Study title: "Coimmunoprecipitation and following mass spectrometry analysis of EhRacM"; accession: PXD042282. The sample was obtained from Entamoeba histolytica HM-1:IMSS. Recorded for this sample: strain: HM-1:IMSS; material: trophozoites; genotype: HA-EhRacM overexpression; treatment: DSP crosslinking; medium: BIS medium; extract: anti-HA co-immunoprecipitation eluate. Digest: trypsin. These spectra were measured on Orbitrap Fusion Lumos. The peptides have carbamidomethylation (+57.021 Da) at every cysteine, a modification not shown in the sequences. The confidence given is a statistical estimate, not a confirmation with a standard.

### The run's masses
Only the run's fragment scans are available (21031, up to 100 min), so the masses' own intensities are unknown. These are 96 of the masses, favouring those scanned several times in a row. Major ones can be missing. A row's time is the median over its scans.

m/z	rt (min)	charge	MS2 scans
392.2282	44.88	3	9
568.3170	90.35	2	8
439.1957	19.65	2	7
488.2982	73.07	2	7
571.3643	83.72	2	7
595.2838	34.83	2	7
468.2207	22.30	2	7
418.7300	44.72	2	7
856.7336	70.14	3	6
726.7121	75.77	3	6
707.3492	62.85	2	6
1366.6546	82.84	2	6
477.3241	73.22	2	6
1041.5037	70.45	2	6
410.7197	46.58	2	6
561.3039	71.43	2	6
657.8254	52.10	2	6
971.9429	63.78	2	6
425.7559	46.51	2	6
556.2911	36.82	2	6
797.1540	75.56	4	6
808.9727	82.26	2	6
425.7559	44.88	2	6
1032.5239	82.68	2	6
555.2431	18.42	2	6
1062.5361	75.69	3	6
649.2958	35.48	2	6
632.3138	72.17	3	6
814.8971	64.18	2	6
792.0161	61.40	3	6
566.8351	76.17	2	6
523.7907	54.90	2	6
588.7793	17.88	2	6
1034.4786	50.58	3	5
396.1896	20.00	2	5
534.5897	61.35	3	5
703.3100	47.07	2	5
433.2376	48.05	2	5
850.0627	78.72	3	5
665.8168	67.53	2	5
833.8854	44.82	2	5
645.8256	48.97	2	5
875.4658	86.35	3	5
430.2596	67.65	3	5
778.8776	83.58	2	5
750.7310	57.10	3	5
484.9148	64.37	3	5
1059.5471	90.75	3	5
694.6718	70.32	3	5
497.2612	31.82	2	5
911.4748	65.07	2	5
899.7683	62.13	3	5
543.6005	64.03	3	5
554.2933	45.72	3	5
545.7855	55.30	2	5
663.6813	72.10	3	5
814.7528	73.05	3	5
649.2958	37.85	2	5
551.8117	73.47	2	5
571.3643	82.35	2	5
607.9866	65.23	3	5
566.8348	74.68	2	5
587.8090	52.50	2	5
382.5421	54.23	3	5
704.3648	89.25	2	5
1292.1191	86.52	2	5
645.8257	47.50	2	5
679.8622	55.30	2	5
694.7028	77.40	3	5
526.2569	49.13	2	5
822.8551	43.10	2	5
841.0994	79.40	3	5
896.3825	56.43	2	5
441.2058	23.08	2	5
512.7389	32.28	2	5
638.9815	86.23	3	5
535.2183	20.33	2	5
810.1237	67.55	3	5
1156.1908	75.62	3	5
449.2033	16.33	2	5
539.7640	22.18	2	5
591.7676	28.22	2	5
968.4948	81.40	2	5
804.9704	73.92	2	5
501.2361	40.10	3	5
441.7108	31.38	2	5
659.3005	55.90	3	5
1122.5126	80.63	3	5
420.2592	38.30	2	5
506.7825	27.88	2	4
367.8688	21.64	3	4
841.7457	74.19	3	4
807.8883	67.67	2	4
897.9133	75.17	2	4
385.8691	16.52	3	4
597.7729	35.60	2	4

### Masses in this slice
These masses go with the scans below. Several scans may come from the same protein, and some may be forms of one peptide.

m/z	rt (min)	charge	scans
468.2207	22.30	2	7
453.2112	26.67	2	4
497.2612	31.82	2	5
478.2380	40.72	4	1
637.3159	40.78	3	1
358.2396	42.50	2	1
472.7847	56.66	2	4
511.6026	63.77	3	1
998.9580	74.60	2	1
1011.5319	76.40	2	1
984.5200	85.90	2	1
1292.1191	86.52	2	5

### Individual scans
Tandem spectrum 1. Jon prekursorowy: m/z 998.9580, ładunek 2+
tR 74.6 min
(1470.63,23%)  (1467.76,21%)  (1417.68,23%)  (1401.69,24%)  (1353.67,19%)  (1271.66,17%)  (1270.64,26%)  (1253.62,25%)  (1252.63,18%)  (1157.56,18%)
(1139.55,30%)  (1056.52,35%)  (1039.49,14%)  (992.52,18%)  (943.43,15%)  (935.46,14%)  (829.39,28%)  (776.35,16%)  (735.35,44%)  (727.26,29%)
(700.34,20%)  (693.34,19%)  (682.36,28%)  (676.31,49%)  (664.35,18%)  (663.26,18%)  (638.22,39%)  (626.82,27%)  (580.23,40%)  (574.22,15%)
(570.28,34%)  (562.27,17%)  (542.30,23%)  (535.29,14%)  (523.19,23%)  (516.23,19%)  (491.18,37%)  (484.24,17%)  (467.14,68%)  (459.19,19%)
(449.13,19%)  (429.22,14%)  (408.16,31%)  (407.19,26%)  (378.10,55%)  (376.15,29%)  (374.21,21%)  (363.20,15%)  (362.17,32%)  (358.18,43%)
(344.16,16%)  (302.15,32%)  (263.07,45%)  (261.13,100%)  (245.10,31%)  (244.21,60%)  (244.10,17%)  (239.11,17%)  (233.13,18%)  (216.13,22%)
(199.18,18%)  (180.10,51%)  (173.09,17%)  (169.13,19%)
Annotated peaks: 727.26 -> y6 | 173.09 -> b2 +AT | 407.19 -> b4 +FS | 535.29 -> b5 +K | 682.36 -> b6 +F | 829.39 -> b7 +M(ox) | 943.43 -> b8 +N | 1056.52 -> b9 +L | 1157.56 -> b10 +T | 1270.64 -> b11 +L | 1401.69 -> b12 +M | 302.15 -> b3-H2O | 664.35 -> b6-H2O | 992.52 -> b9-CH4SO | 1039.49 -> b9-NH3 | 1139.55 -> b10-H2O | 570.28 -> b10-H2O^2 | 1252.63 -> b11-H2O | 1253.62 -> b11-NH3 | 626.82 -> b11-H2O^2 | 363.20 -> int(FSK) | 408.16 -> int(MLM(diox)) | 523.19 -> int(MLM(diox)D)
Candidate peptides:
1. ATFSKFM(ox)NLTLMLM(diox)DDA (prob. 0.80)
2. ATFSKFM(ox)NLTLM(diox)LMDDA (prob. 0.05)
Same sequence; the site is what is uncertain.
From: Grainin 1 (EHI_167300, C4MAF9)

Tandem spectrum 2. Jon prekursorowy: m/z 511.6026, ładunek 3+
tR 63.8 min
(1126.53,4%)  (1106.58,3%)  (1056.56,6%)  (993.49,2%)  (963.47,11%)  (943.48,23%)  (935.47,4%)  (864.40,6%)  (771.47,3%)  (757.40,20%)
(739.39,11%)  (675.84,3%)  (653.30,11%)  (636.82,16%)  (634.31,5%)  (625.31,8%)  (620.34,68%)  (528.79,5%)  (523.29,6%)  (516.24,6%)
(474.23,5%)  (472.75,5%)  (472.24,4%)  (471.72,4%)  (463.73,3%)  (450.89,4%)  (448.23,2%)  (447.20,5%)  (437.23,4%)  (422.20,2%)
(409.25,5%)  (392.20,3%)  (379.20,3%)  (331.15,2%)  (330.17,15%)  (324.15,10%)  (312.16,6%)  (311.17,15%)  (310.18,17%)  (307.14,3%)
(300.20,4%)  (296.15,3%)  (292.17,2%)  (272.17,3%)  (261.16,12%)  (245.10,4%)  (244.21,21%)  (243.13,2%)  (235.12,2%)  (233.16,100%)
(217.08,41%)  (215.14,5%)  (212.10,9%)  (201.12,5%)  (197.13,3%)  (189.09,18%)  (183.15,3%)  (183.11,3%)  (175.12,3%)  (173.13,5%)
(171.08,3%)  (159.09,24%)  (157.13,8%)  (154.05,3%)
Annotated peaks: 310.18 -> y2 +YK | 409.25 -> y3 +V | 523.29 -> y4 +N | 620.34 -> y5 +P | 757.40 -> y6 +H | 379.20 -> y6^2 | 943.48 -> y7 +W | 472.24 -> y7^2 | 1056.56 -> y8 +I | 528.79 -> y8^2 | 636.82 -> y10^2 +SE | 261.16 -> b2 +FI | 292.17 -> y2-H2O | 463.73 -> y7-NH3^2 | 233.16 -> a2 | 173.13 -> int(IS-CO) | 183.11 -> int(IS-H2O) | 189.09 -> int(SE-CO) | 201.12 -> int(IS) | 212.10 -> int(PN) | 215.14 -> int(EI-CO) | 217.08 -> int(SE) | 235.12 -> int(HP) | 243.13 -> int(EI) | 296.15 -> int(WH-CO) | 311.17 -> int(PNV) | 312.16 -> int(ISE-H2O) | 324.15 -> int(WH) | 330.17 -> int(ISE) | 437.23 -> int(IWH) | 448.23 -> int(HPNV) | 474.23 -> int(PNVY) | 516.24 -> int(SEIW) | 159.09 -> W immonium
Candidate peptides:
1. FISEIWHPNVYK (prob. 0.99)
From: E2 ubiquitin-conjugating enzyme (EHI_048700, C4M2Y3)

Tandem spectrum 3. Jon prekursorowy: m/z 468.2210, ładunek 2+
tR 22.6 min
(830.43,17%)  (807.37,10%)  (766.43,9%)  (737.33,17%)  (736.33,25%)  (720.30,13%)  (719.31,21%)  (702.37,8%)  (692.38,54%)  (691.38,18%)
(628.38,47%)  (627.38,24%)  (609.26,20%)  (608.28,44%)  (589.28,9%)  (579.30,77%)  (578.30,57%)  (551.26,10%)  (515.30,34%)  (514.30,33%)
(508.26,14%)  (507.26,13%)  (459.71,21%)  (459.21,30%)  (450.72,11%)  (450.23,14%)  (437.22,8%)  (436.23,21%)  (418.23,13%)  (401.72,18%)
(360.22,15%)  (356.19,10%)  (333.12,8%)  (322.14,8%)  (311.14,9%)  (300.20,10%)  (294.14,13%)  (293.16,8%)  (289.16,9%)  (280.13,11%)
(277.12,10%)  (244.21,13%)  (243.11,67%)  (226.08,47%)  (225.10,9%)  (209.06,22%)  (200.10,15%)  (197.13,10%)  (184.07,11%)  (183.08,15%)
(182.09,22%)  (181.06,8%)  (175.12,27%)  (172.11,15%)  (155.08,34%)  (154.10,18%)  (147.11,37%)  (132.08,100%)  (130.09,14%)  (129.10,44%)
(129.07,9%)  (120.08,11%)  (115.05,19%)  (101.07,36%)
Annotated peaks: 175.12 -> y1 +R | 289.16 -> y2 +N | 436.23 -> y3 +F | 551.26 -> y4 +D | 608.28 -> y5 +G | 736.33 -> y6 +Q | 807.37 -> y7 +A | 200.10 -> b2 +QA | 719.31 -> y6-NH3 | 182.09 -> b2-H2O | 183.08 -> b2-NH3 | 311.14 -> b3-NH3 | 101.07 -> a1 | 172.11 -> a2 | 459.21 -> precursor-H2O^2 | 459.71 -> precursor-NH3^2 | 120.08 -> F immonium
Candidate peptides:
1. QAQGDFNR (prob. 0.99)
From: Grainin 1 (EHI_167300, C4MAF9)
Probably co-isolated: NQIAM(ox)NVK [z=2] - 147.11 -> y1 | 243.11 -> b2 | 356.19 -> b3 | 360.22 -> y3 | 507.26 -> y4 | 578.30 -> y5 | 691.38 -> y6

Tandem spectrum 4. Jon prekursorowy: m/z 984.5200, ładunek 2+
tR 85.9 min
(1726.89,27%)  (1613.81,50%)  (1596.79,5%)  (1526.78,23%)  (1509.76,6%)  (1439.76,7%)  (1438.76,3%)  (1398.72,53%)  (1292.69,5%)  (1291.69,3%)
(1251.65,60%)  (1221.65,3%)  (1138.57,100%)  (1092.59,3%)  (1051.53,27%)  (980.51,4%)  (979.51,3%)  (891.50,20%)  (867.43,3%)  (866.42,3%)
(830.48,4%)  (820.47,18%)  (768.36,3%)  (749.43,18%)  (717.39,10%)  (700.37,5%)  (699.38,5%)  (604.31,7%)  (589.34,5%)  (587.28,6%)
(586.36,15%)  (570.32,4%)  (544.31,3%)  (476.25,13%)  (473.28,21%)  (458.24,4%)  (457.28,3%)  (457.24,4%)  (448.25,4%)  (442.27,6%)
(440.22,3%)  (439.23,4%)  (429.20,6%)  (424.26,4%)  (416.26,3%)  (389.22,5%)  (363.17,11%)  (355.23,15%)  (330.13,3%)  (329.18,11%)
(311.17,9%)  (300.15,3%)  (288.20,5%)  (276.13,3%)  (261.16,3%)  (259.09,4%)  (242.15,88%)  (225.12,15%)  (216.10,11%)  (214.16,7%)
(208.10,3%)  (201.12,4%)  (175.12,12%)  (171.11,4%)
Annotated peaks: 175.12 -> y1 +R | 288.20 -> y2 +I | 416.26 -> y3 +Q | 473.28 -> y4 +G | 586.36 -> y5 +L | 749.43 -> y6 +Y | 820.47 -> y7 +A | 891.50 -> y8 +A | 1051.53 -> y9 +C | 1138.57 -> y10 +S | 1251.65 -> y11 +I | 1398.72 -> y12 +F | 1526.78 -> y13 +Q | 1613.81 -> y14 +S | 1726.89 -> y15 +I | 242.15 -> b2 +IQ | 355.23 -> b3 +I | 442.27 -> b4 +S | 570.32 -> b5 +Q | 717.39 -> b6 +F | 830.48 -> b7 +I | 1509.76 -> y13-NH3 | 1596.79 -> y14-NH3 | 225.12 -> b2-NH3 | 424.26 -> b4-H2O | 699.38 -> b6-H2O | 700.37 -> b6-NH3 | 214.16 -> a2 | 201.12 -> int(IS) | 216.10 -> int(SQ) | 261.16 -> int(FI) | 276.13 -> int(QF) | 311.17 -> int(QIS-H2O) | 329.18 -> int(QIS) | 363.17 -> int(SQF) | 389.22 -> int(QFI) | 457.24 -> int(QISQ) | 476.25 -> int(ISQF)
Candidate peptides:
1. IQISQFISCAAYLGQIR (prob. 0.99)
From: Grainin 1 (EHI_167300, C4MAF9)
Probably co-isolated: VAEEVFAQILVNETEFK [z=2] - 171.11 -> b2 | 300.15 -> b3 | 429.20 -> b4 | 866.42 -> y7 | 979.51 -> y8 | 1092.59 -> y9 | 1291.69 -> y11 | 1438.76 -> y12

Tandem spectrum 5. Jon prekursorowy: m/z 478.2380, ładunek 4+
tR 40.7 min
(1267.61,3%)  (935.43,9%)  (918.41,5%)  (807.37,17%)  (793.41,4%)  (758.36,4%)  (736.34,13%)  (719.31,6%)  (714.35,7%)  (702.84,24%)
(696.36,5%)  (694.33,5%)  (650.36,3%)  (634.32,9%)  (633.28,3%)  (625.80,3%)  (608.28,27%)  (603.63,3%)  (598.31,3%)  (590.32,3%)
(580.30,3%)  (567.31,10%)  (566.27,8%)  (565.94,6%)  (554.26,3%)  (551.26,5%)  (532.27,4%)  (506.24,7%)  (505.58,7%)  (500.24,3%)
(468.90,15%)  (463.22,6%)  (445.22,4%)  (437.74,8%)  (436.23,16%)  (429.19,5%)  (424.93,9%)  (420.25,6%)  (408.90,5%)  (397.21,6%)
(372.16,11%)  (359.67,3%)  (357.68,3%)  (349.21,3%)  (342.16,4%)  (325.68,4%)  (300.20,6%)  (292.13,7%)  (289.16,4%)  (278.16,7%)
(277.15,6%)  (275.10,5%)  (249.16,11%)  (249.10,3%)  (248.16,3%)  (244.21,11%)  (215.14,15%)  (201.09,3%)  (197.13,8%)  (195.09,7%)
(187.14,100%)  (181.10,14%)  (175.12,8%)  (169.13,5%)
Compared with scan 3, the neutral mass is about 974.50 Da heavier. Shared peaks include that scan's y1, y2, y3, y4, y5, y6 and y7.
Annotated peaks: 175.12 -> y1 +R | 289.16 -> y2 +N | 436.23 -> y3 +F | 551.26 -> y4 +D | 608.28 -> y5 +G | 736.34 -> y6 +Q | 807.37 -> y7 +A | 935.43 -> y8 +Q | 532.27 -> y9^2 +K | 1267.61 -> y11 +GF | 634.32 -> y11^2 | 702.84 -> y12^2 +H | 468.90 -> y12^3 | 565.94 -> y14^3 +YQ | 603.63 -> y15^3 +I | 215.14 -> b2 +TI | 719.31 -> y6-NH3 | 359.67 -> y6-H2O^2 | 918.41 -> y8-NH3 | 625.80 -> y11-NH3^2 | 694.33 -> y12-NH3^2 | 758.36 -> y13-NH3^2 | 197.13 -> b2-H2O | 187.14 -> a2 | 195.09 -> int(HG) | 249.16 -> int(IY-CO) | 277.15 -> int(IY) | 292.13 -> int(YQ) | 342.16 -> int(HGF) | 429.19 -> int(YQH) | 566.27 -> y14^3 13C
Candidate peptides:
1. TIYQHGFKQAQGDFNR (prob. 0.99)
From: Grainin 1 (EHI_167300, C4MAF9)

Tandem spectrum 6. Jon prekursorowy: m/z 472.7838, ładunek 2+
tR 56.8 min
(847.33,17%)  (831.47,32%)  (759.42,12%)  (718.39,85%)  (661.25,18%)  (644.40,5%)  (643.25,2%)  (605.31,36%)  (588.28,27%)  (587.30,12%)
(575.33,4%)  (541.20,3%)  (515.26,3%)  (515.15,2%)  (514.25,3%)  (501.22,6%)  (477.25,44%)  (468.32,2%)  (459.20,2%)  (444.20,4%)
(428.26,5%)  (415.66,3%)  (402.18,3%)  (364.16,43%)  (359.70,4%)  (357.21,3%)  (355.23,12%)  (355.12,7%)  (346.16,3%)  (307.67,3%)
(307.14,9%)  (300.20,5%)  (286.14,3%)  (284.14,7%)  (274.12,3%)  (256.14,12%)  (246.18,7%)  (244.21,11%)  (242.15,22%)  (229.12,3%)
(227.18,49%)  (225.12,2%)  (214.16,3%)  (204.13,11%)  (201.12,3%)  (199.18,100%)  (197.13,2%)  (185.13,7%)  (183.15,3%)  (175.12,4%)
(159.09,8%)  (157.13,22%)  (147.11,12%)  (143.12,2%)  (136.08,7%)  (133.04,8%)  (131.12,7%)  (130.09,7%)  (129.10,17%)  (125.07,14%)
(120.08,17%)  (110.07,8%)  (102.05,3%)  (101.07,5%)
Annotated peaks: 147.11 -> y1 +K | 204.13 -> y2 +G | 364.16 -> y3 +C | 477.25 -> y4 +L | 605.31 -> y5 +Q | 718.39 -> y6 +I | 359.70 -> y6^2 | 831.47 -> y7 +L | 227.18 -> b2 +IL | 468.32 -> b4 +IQ | 129.10 -> y1-H2O | 130.09 -> y1-NH3 | 346.16 -> y3-H2O | 588.28 -> y5-NH3 | 199.18 -> a2 | 214.16 -> int(IQ-CO) | 242.15 -> int(IQ) | 274.12 -> int(LC) | 355.23 -> int(LIQ) | 402.18 -> int(QLC) | 459.20 -> int(QLCG) | 515.26 -> int(IQLC) | 101.07 -> Q immonium | 133.04 -> C(cam) immonium
Candidate peptides:
1. ILIQLCGK (prob. 0.99)
From: Grainin 1 (EHI_167300, C4MAF9)

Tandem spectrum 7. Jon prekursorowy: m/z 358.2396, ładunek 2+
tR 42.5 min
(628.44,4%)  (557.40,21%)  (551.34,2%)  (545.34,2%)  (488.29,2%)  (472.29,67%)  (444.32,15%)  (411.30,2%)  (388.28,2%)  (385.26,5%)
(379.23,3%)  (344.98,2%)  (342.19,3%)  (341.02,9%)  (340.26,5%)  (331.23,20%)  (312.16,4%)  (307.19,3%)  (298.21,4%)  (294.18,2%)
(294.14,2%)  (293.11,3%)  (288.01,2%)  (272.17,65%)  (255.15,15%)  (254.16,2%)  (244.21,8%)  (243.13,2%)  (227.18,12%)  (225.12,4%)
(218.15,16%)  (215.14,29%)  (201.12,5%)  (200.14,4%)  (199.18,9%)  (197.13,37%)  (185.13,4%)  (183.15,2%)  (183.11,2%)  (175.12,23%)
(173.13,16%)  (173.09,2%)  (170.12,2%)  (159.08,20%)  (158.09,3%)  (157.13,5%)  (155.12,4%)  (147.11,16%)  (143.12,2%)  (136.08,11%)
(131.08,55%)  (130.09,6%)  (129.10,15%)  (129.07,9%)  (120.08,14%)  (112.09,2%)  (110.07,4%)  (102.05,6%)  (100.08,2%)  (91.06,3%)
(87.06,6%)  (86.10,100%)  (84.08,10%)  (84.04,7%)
Annotated peaks: 147.11 -> y1 +K | 218.15 -> y2 +A | 331.23 -> y3 +L | 444.32 -> y4 +I | 557.40 -> y5 +L | 628.44 -> y6 +A | 159.08 -> b2 +SA | 129.10 -> y1-H2O | 130.09 -> y1-NH3 | 200.14 -> y2-H2O | 201.12 -> y2-NH3 | 131.08 -> a2 | 298.21 -> int(ALI) | 340.26 -> int(LIL) | 411.30 -> int(ALIL) | 84.08 -> K-NH3 immonium | 86.10 -> L/I immonium
Candidate peptides:
1. SALILAK (prob. 0.99)
From: E2 ubiquitin-conjugating enzyme (EHI_048700, C4M2Y3)

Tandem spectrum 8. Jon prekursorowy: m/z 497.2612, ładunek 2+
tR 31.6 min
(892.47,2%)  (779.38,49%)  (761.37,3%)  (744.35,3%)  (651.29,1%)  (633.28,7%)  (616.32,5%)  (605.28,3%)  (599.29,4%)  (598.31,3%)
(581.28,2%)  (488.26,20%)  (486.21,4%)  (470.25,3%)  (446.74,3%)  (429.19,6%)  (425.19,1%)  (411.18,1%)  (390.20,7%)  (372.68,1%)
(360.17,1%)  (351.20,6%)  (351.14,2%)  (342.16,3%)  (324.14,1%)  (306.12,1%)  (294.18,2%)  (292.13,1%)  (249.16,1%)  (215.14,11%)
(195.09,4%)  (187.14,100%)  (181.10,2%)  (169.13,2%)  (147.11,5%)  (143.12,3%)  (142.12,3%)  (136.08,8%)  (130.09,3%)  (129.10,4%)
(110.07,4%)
Annotated peaks: 147.11 -> y1 +K | 294.18 -> y2 +F | 351.20 -> y3 +G | 488.26 -> y4 +H | 616.32 -> y5 +Q | 779.38 -> y6 +Y | 390.20 -> y6^2 | 892.47 -> y7 +I | 446.74 -> y7^2 | 215.14 -> b2 +TI | 129.10 -> y1-H2O | 130.09 -> y1-NH3 | 470.25 -> y4-H2O | 599.29 -> y5-NH3 | 187.14 -> a2 | 195.09 -> int(HG) | 292.13 -> int(YQ) | 342.16 -> int(HGF) | 429.19 -> int(YQH) | 486.21 -> int(YQHG) | 110.07 -> H immonium | 136.08 -> Y immonium
Candidate peptides:
1. TIYQHGFK (prob. 0.99)
From: Grainin 1 (EHI_167300, C4MAF9)

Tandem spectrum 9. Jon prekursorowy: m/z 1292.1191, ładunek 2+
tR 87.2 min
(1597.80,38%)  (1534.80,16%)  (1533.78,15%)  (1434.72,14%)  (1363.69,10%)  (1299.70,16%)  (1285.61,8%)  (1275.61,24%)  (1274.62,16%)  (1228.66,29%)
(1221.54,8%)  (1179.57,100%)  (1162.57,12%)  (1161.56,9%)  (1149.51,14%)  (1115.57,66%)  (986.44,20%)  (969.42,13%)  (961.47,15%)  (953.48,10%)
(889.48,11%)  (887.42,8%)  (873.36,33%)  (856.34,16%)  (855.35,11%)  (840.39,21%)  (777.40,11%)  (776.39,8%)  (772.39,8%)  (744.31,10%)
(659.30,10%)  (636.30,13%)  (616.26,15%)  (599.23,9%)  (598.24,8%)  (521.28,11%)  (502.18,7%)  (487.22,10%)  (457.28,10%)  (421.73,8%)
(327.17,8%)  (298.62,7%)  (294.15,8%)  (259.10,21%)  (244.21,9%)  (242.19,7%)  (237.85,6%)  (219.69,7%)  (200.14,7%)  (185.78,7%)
Annotated peaks: 294.15 -> y2 +M(ox)K | 521.28 -> y4 +LN | 636.30 -> y5 +D | 840.39 -> y7 +GF | 953.48 -> y8 +L | 1179.57 -> y10 +PE | 1363.69 -> y12 +AL | 1434.72 -> y13 +A | 1597.80 -> y14 +Y | 259.10 -> b3 +SGN | 487.22 -> b5 +LD | 616.26 -> b6 +E | 744.31 -> b7 +Q | 873.36 -> b8 +E | 986.44 -> b9 +I | 1149.51 -> b10 +Y | 457.28 -> y4-CH4SO | 776.39 -> y7-CH4SO | 889.48 -> y8-CH4SO | 1115.57 -> y10-CH4SO | 1161.56 -> y10-H2O | 1228.66 -> y11-CH4SO | 1299.70 -> y12-CH4SO | 598.24 -> b6-H2O | 599.23 -> b6-NH3 | 855.35 -> b8-H2O | 856.34 -> b8-NH3 | 969.42 -> b9-NH3 | 502.18 -> int(DEQE) | 659.30 -> int(PELGFD) | 1162.57 -> y10-H2O 13C
Candidate peptides:
1. SGNLDEQEIYAALPELGFDLNM(ox)K (prob. 0.99)
From: Grainin 1 (EHI_167300, C4MAF9)

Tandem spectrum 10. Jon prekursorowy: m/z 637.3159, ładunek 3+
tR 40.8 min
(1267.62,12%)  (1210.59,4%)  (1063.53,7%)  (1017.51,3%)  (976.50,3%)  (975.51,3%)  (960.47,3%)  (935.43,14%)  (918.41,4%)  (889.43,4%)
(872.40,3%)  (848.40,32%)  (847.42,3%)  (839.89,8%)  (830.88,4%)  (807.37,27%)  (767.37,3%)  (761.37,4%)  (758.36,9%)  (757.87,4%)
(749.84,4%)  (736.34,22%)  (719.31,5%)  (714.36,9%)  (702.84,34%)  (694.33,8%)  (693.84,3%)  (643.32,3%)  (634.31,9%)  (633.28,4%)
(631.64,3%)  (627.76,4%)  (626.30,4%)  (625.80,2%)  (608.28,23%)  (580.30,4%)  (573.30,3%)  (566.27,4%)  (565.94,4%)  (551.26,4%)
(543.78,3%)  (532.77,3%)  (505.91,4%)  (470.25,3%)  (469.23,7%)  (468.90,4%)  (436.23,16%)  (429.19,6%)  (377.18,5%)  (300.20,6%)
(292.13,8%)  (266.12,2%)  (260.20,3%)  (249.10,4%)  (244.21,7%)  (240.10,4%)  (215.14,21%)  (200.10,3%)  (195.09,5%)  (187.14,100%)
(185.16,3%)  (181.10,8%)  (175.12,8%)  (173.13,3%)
The same neutral mass as scan 5, at another charge and at about the same time. Recurring here: scan 5's y5, y6, y7, y8, y11, y11^2, y12^2 and y14^3.
Annotated peaks: 175.12 -> y1 +R | 436.23 -> y3 +FN | 551.26 -> y4 +D | 608.28 -> y5 +G | 736.34 -> y6 +Q | 807.37 -> y7 +A | 935.43 -> y8 +Q | 1063.53 -> y9 +K | 1210.59 -> y10 +F | 1267.62 -> y11 +G | 634.31 -> y11^2 | 702.84 -> y12^2 +H | 848.40 -> y14^2 +YQ | 565.94 -> y14^3 | 215.14 -> b2 +TI | 643.32 -> b5 +YQH | 847.42 -> b7 +GF | 975.51 -> b8 +K | 719.31 -> y6-NH3 | 918.41 -> y8-NH3 | 625.80 -> y11-NH3^2 | 693.84 -> y12-H2O^2 | 694.33 -> y12-NH3^2 | 757.87 -> y13-H2O^2 | 758.36 -> y13-NH3^2 | 839.89 -> y14-NH3^2 | 626.30 -> b5-NH3 | 187.14 -> a2 | 631.64 -> precursor-NH3^3 | 195.09 -> int(HG) | 200.10 -> int(QA) | 266.12 -> int(QH) | 292.13 -> int(YQ) | 429.19 -> int(YQH) | 470.25 -> int(HGFK) | 566.27 -> y14^3 13C
Candidate peptides:
1. TIYQHGFKQAQGDFNR (prob. 0.99)
From: Grainin 1 (EHI_167300, C4MAF9)

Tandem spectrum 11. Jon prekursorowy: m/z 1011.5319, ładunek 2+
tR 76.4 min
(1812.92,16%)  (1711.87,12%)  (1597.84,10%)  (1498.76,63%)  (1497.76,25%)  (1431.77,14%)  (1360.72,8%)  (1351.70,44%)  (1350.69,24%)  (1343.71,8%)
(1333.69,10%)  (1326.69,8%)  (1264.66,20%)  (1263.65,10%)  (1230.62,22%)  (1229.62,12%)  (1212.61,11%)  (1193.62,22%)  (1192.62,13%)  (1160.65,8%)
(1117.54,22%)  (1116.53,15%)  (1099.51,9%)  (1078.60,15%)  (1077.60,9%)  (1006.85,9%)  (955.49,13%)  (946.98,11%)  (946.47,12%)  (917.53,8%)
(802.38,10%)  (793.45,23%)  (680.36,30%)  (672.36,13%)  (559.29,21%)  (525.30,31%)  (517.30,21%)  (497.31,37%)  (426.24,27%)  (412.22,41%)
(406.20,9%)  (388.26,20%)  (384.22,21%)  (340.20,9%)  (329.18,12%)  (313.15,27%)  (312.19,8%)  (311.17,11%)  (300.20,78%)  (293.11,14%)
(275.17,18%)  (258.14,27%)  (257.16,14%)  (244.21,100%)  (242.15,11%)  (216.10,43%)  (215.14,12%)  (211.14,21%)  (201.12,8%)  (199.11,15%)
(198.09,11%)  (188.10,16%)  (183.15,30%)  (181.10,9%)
Annotated peaks: 275.17 -> y2 +QK | 388.26 -> y3 +I | 517.30 -> y4 +E | 680.36 -> y5 +Y | 793.45 -> y6 +I | 1077.60 -> y9 +NGI | 1192.62 -> y10 +D | 1263.65 -> y11 +A | 1350.69 -> y12 +S | 1497.76 -> y13 +F | 211.14 -> b2 +IP | 312.19 -> b3 +T | 426.24 -> b4 +N | 525.30 -> b5 +V | 1116.53 -> b11 | 1229.62 -> b12 +I | 257.16 -> y2-H2O | 258.14 -> y2-NH3 | 1099.51 -> b11-NH3 | 183.15 -> a2 | 497.31 -> a5 | 313.15 -> int(PTN) | 406.20 -> int(IYE) | 412.22 -> int(PTNV) | 559.29 -> int(PTNVF)
Candidate peptides:
1. IPTNVFSADNGIIYEIQK (prob. 0.99)
From: Uncharacterized protein (EHI_151580, C4LSJ9)

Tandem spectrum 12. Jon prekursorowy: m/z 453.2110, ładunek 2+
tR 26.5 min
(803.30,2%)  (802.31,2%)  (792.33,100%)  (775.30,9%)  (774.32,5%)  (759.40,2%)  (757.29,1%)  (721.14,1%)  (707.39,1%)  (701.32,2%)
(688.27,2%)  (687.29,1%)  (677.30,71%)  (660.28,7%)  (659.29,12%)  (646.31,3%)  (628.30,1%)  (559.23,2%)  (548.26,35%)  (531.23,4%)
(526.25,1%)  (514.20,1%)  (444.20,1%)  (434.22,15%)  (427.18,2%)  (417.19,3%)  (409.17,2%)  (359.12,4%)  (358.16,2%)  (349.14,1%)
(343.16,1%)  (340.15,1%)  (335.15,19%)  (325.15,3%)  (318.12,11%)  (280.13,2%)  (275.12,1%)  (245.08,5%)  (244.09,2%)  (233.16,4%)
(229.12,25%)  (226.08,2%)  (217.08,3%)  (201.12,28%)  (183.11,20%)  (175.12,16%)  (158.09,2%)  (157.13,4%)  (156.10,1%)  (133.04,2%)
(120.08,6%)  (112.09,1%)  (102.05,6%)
Annotated peaks: 175.12 -> y1 +R | 335.15 -> y2 +C | 792.33 -> y7 | 158.09 -> y1-NH3 | 318.12 -> y2-NH3 | 774.32 -> y7-H2O | 775.30 -> y7-NH3 | 444.20 -> precursor-H2O^2 | 102.05 -> E immonium | 112.09 -> R-NH3 immonium | 133.04 -> C(cam) immonium
Candidate peptides:
1. IGEAAECR (prob. 0.45)
From: Uncharacterized protein (EHI_012590, C4LTP5), if the peptide is right

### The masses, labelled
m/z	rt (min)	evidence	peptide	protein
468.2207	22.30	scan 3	QAQGDFNR	Grainin 1 (C4MAF9)
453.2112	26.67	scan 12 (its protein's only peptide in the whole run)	IGEAAECR (only a guess)	Uncharacterized protein (C4LTP5), if the peptide is right (rests on one peptide)
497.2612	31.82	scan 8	TIYQHGFK	Grainin 1 (C4MAF9)
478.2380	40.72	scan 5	TIYQHGFKQAQGDFNR	Grainin 1 (C4MAF9)
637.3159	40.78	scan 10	TIYQHGFKQAQGDFNR	Grainin 1 (C4MAF9)
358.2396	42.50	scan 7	SALILAK	E2 ubiquitin-conjugating enzyme (C4M2Y3)
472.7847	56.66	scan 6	ILIQLCGK	Grainin 1 (C4MAF9)
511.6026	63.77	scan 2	FISEIWHPNVYK	E2 ubiquitin-conjugating enzyme (C4M2Y3)
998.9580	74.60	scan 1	ATFSKFM(ox)NLTLMLM(diox)DDA (site uncertain)	Grainin 1 (C4MAF9)
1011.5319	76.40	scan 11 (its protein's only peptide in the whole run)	IPTNVFSADNGIIYEIQK	Uncharacterized protein (C4LSJ9) (rests on one peptide)
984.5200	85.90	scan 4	IQISQFISCAAYLGQIR	Grainin 1 (C4MAF9)
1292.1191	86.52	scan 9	SGNLDEQEIYAALPELGFDLNM(ox)K	Grainin 1 (C4MAF9)

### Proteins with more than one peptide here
- Scans 1, 3, 4, 5, 6, 8, 9 and 10: 7 peptides of Grainin 1 (EHI_167300, C4MAF9). These scans cover residues 126-148, 152-159 and 166-215 of its 215 residues.
- Scans 2 and 7: 2 peptides of E2 ubiquitin-conjugating enzyme (EHI_048700, C4M2Y3). These scans cover residues 5-11 and 73-84 of its 165 residues.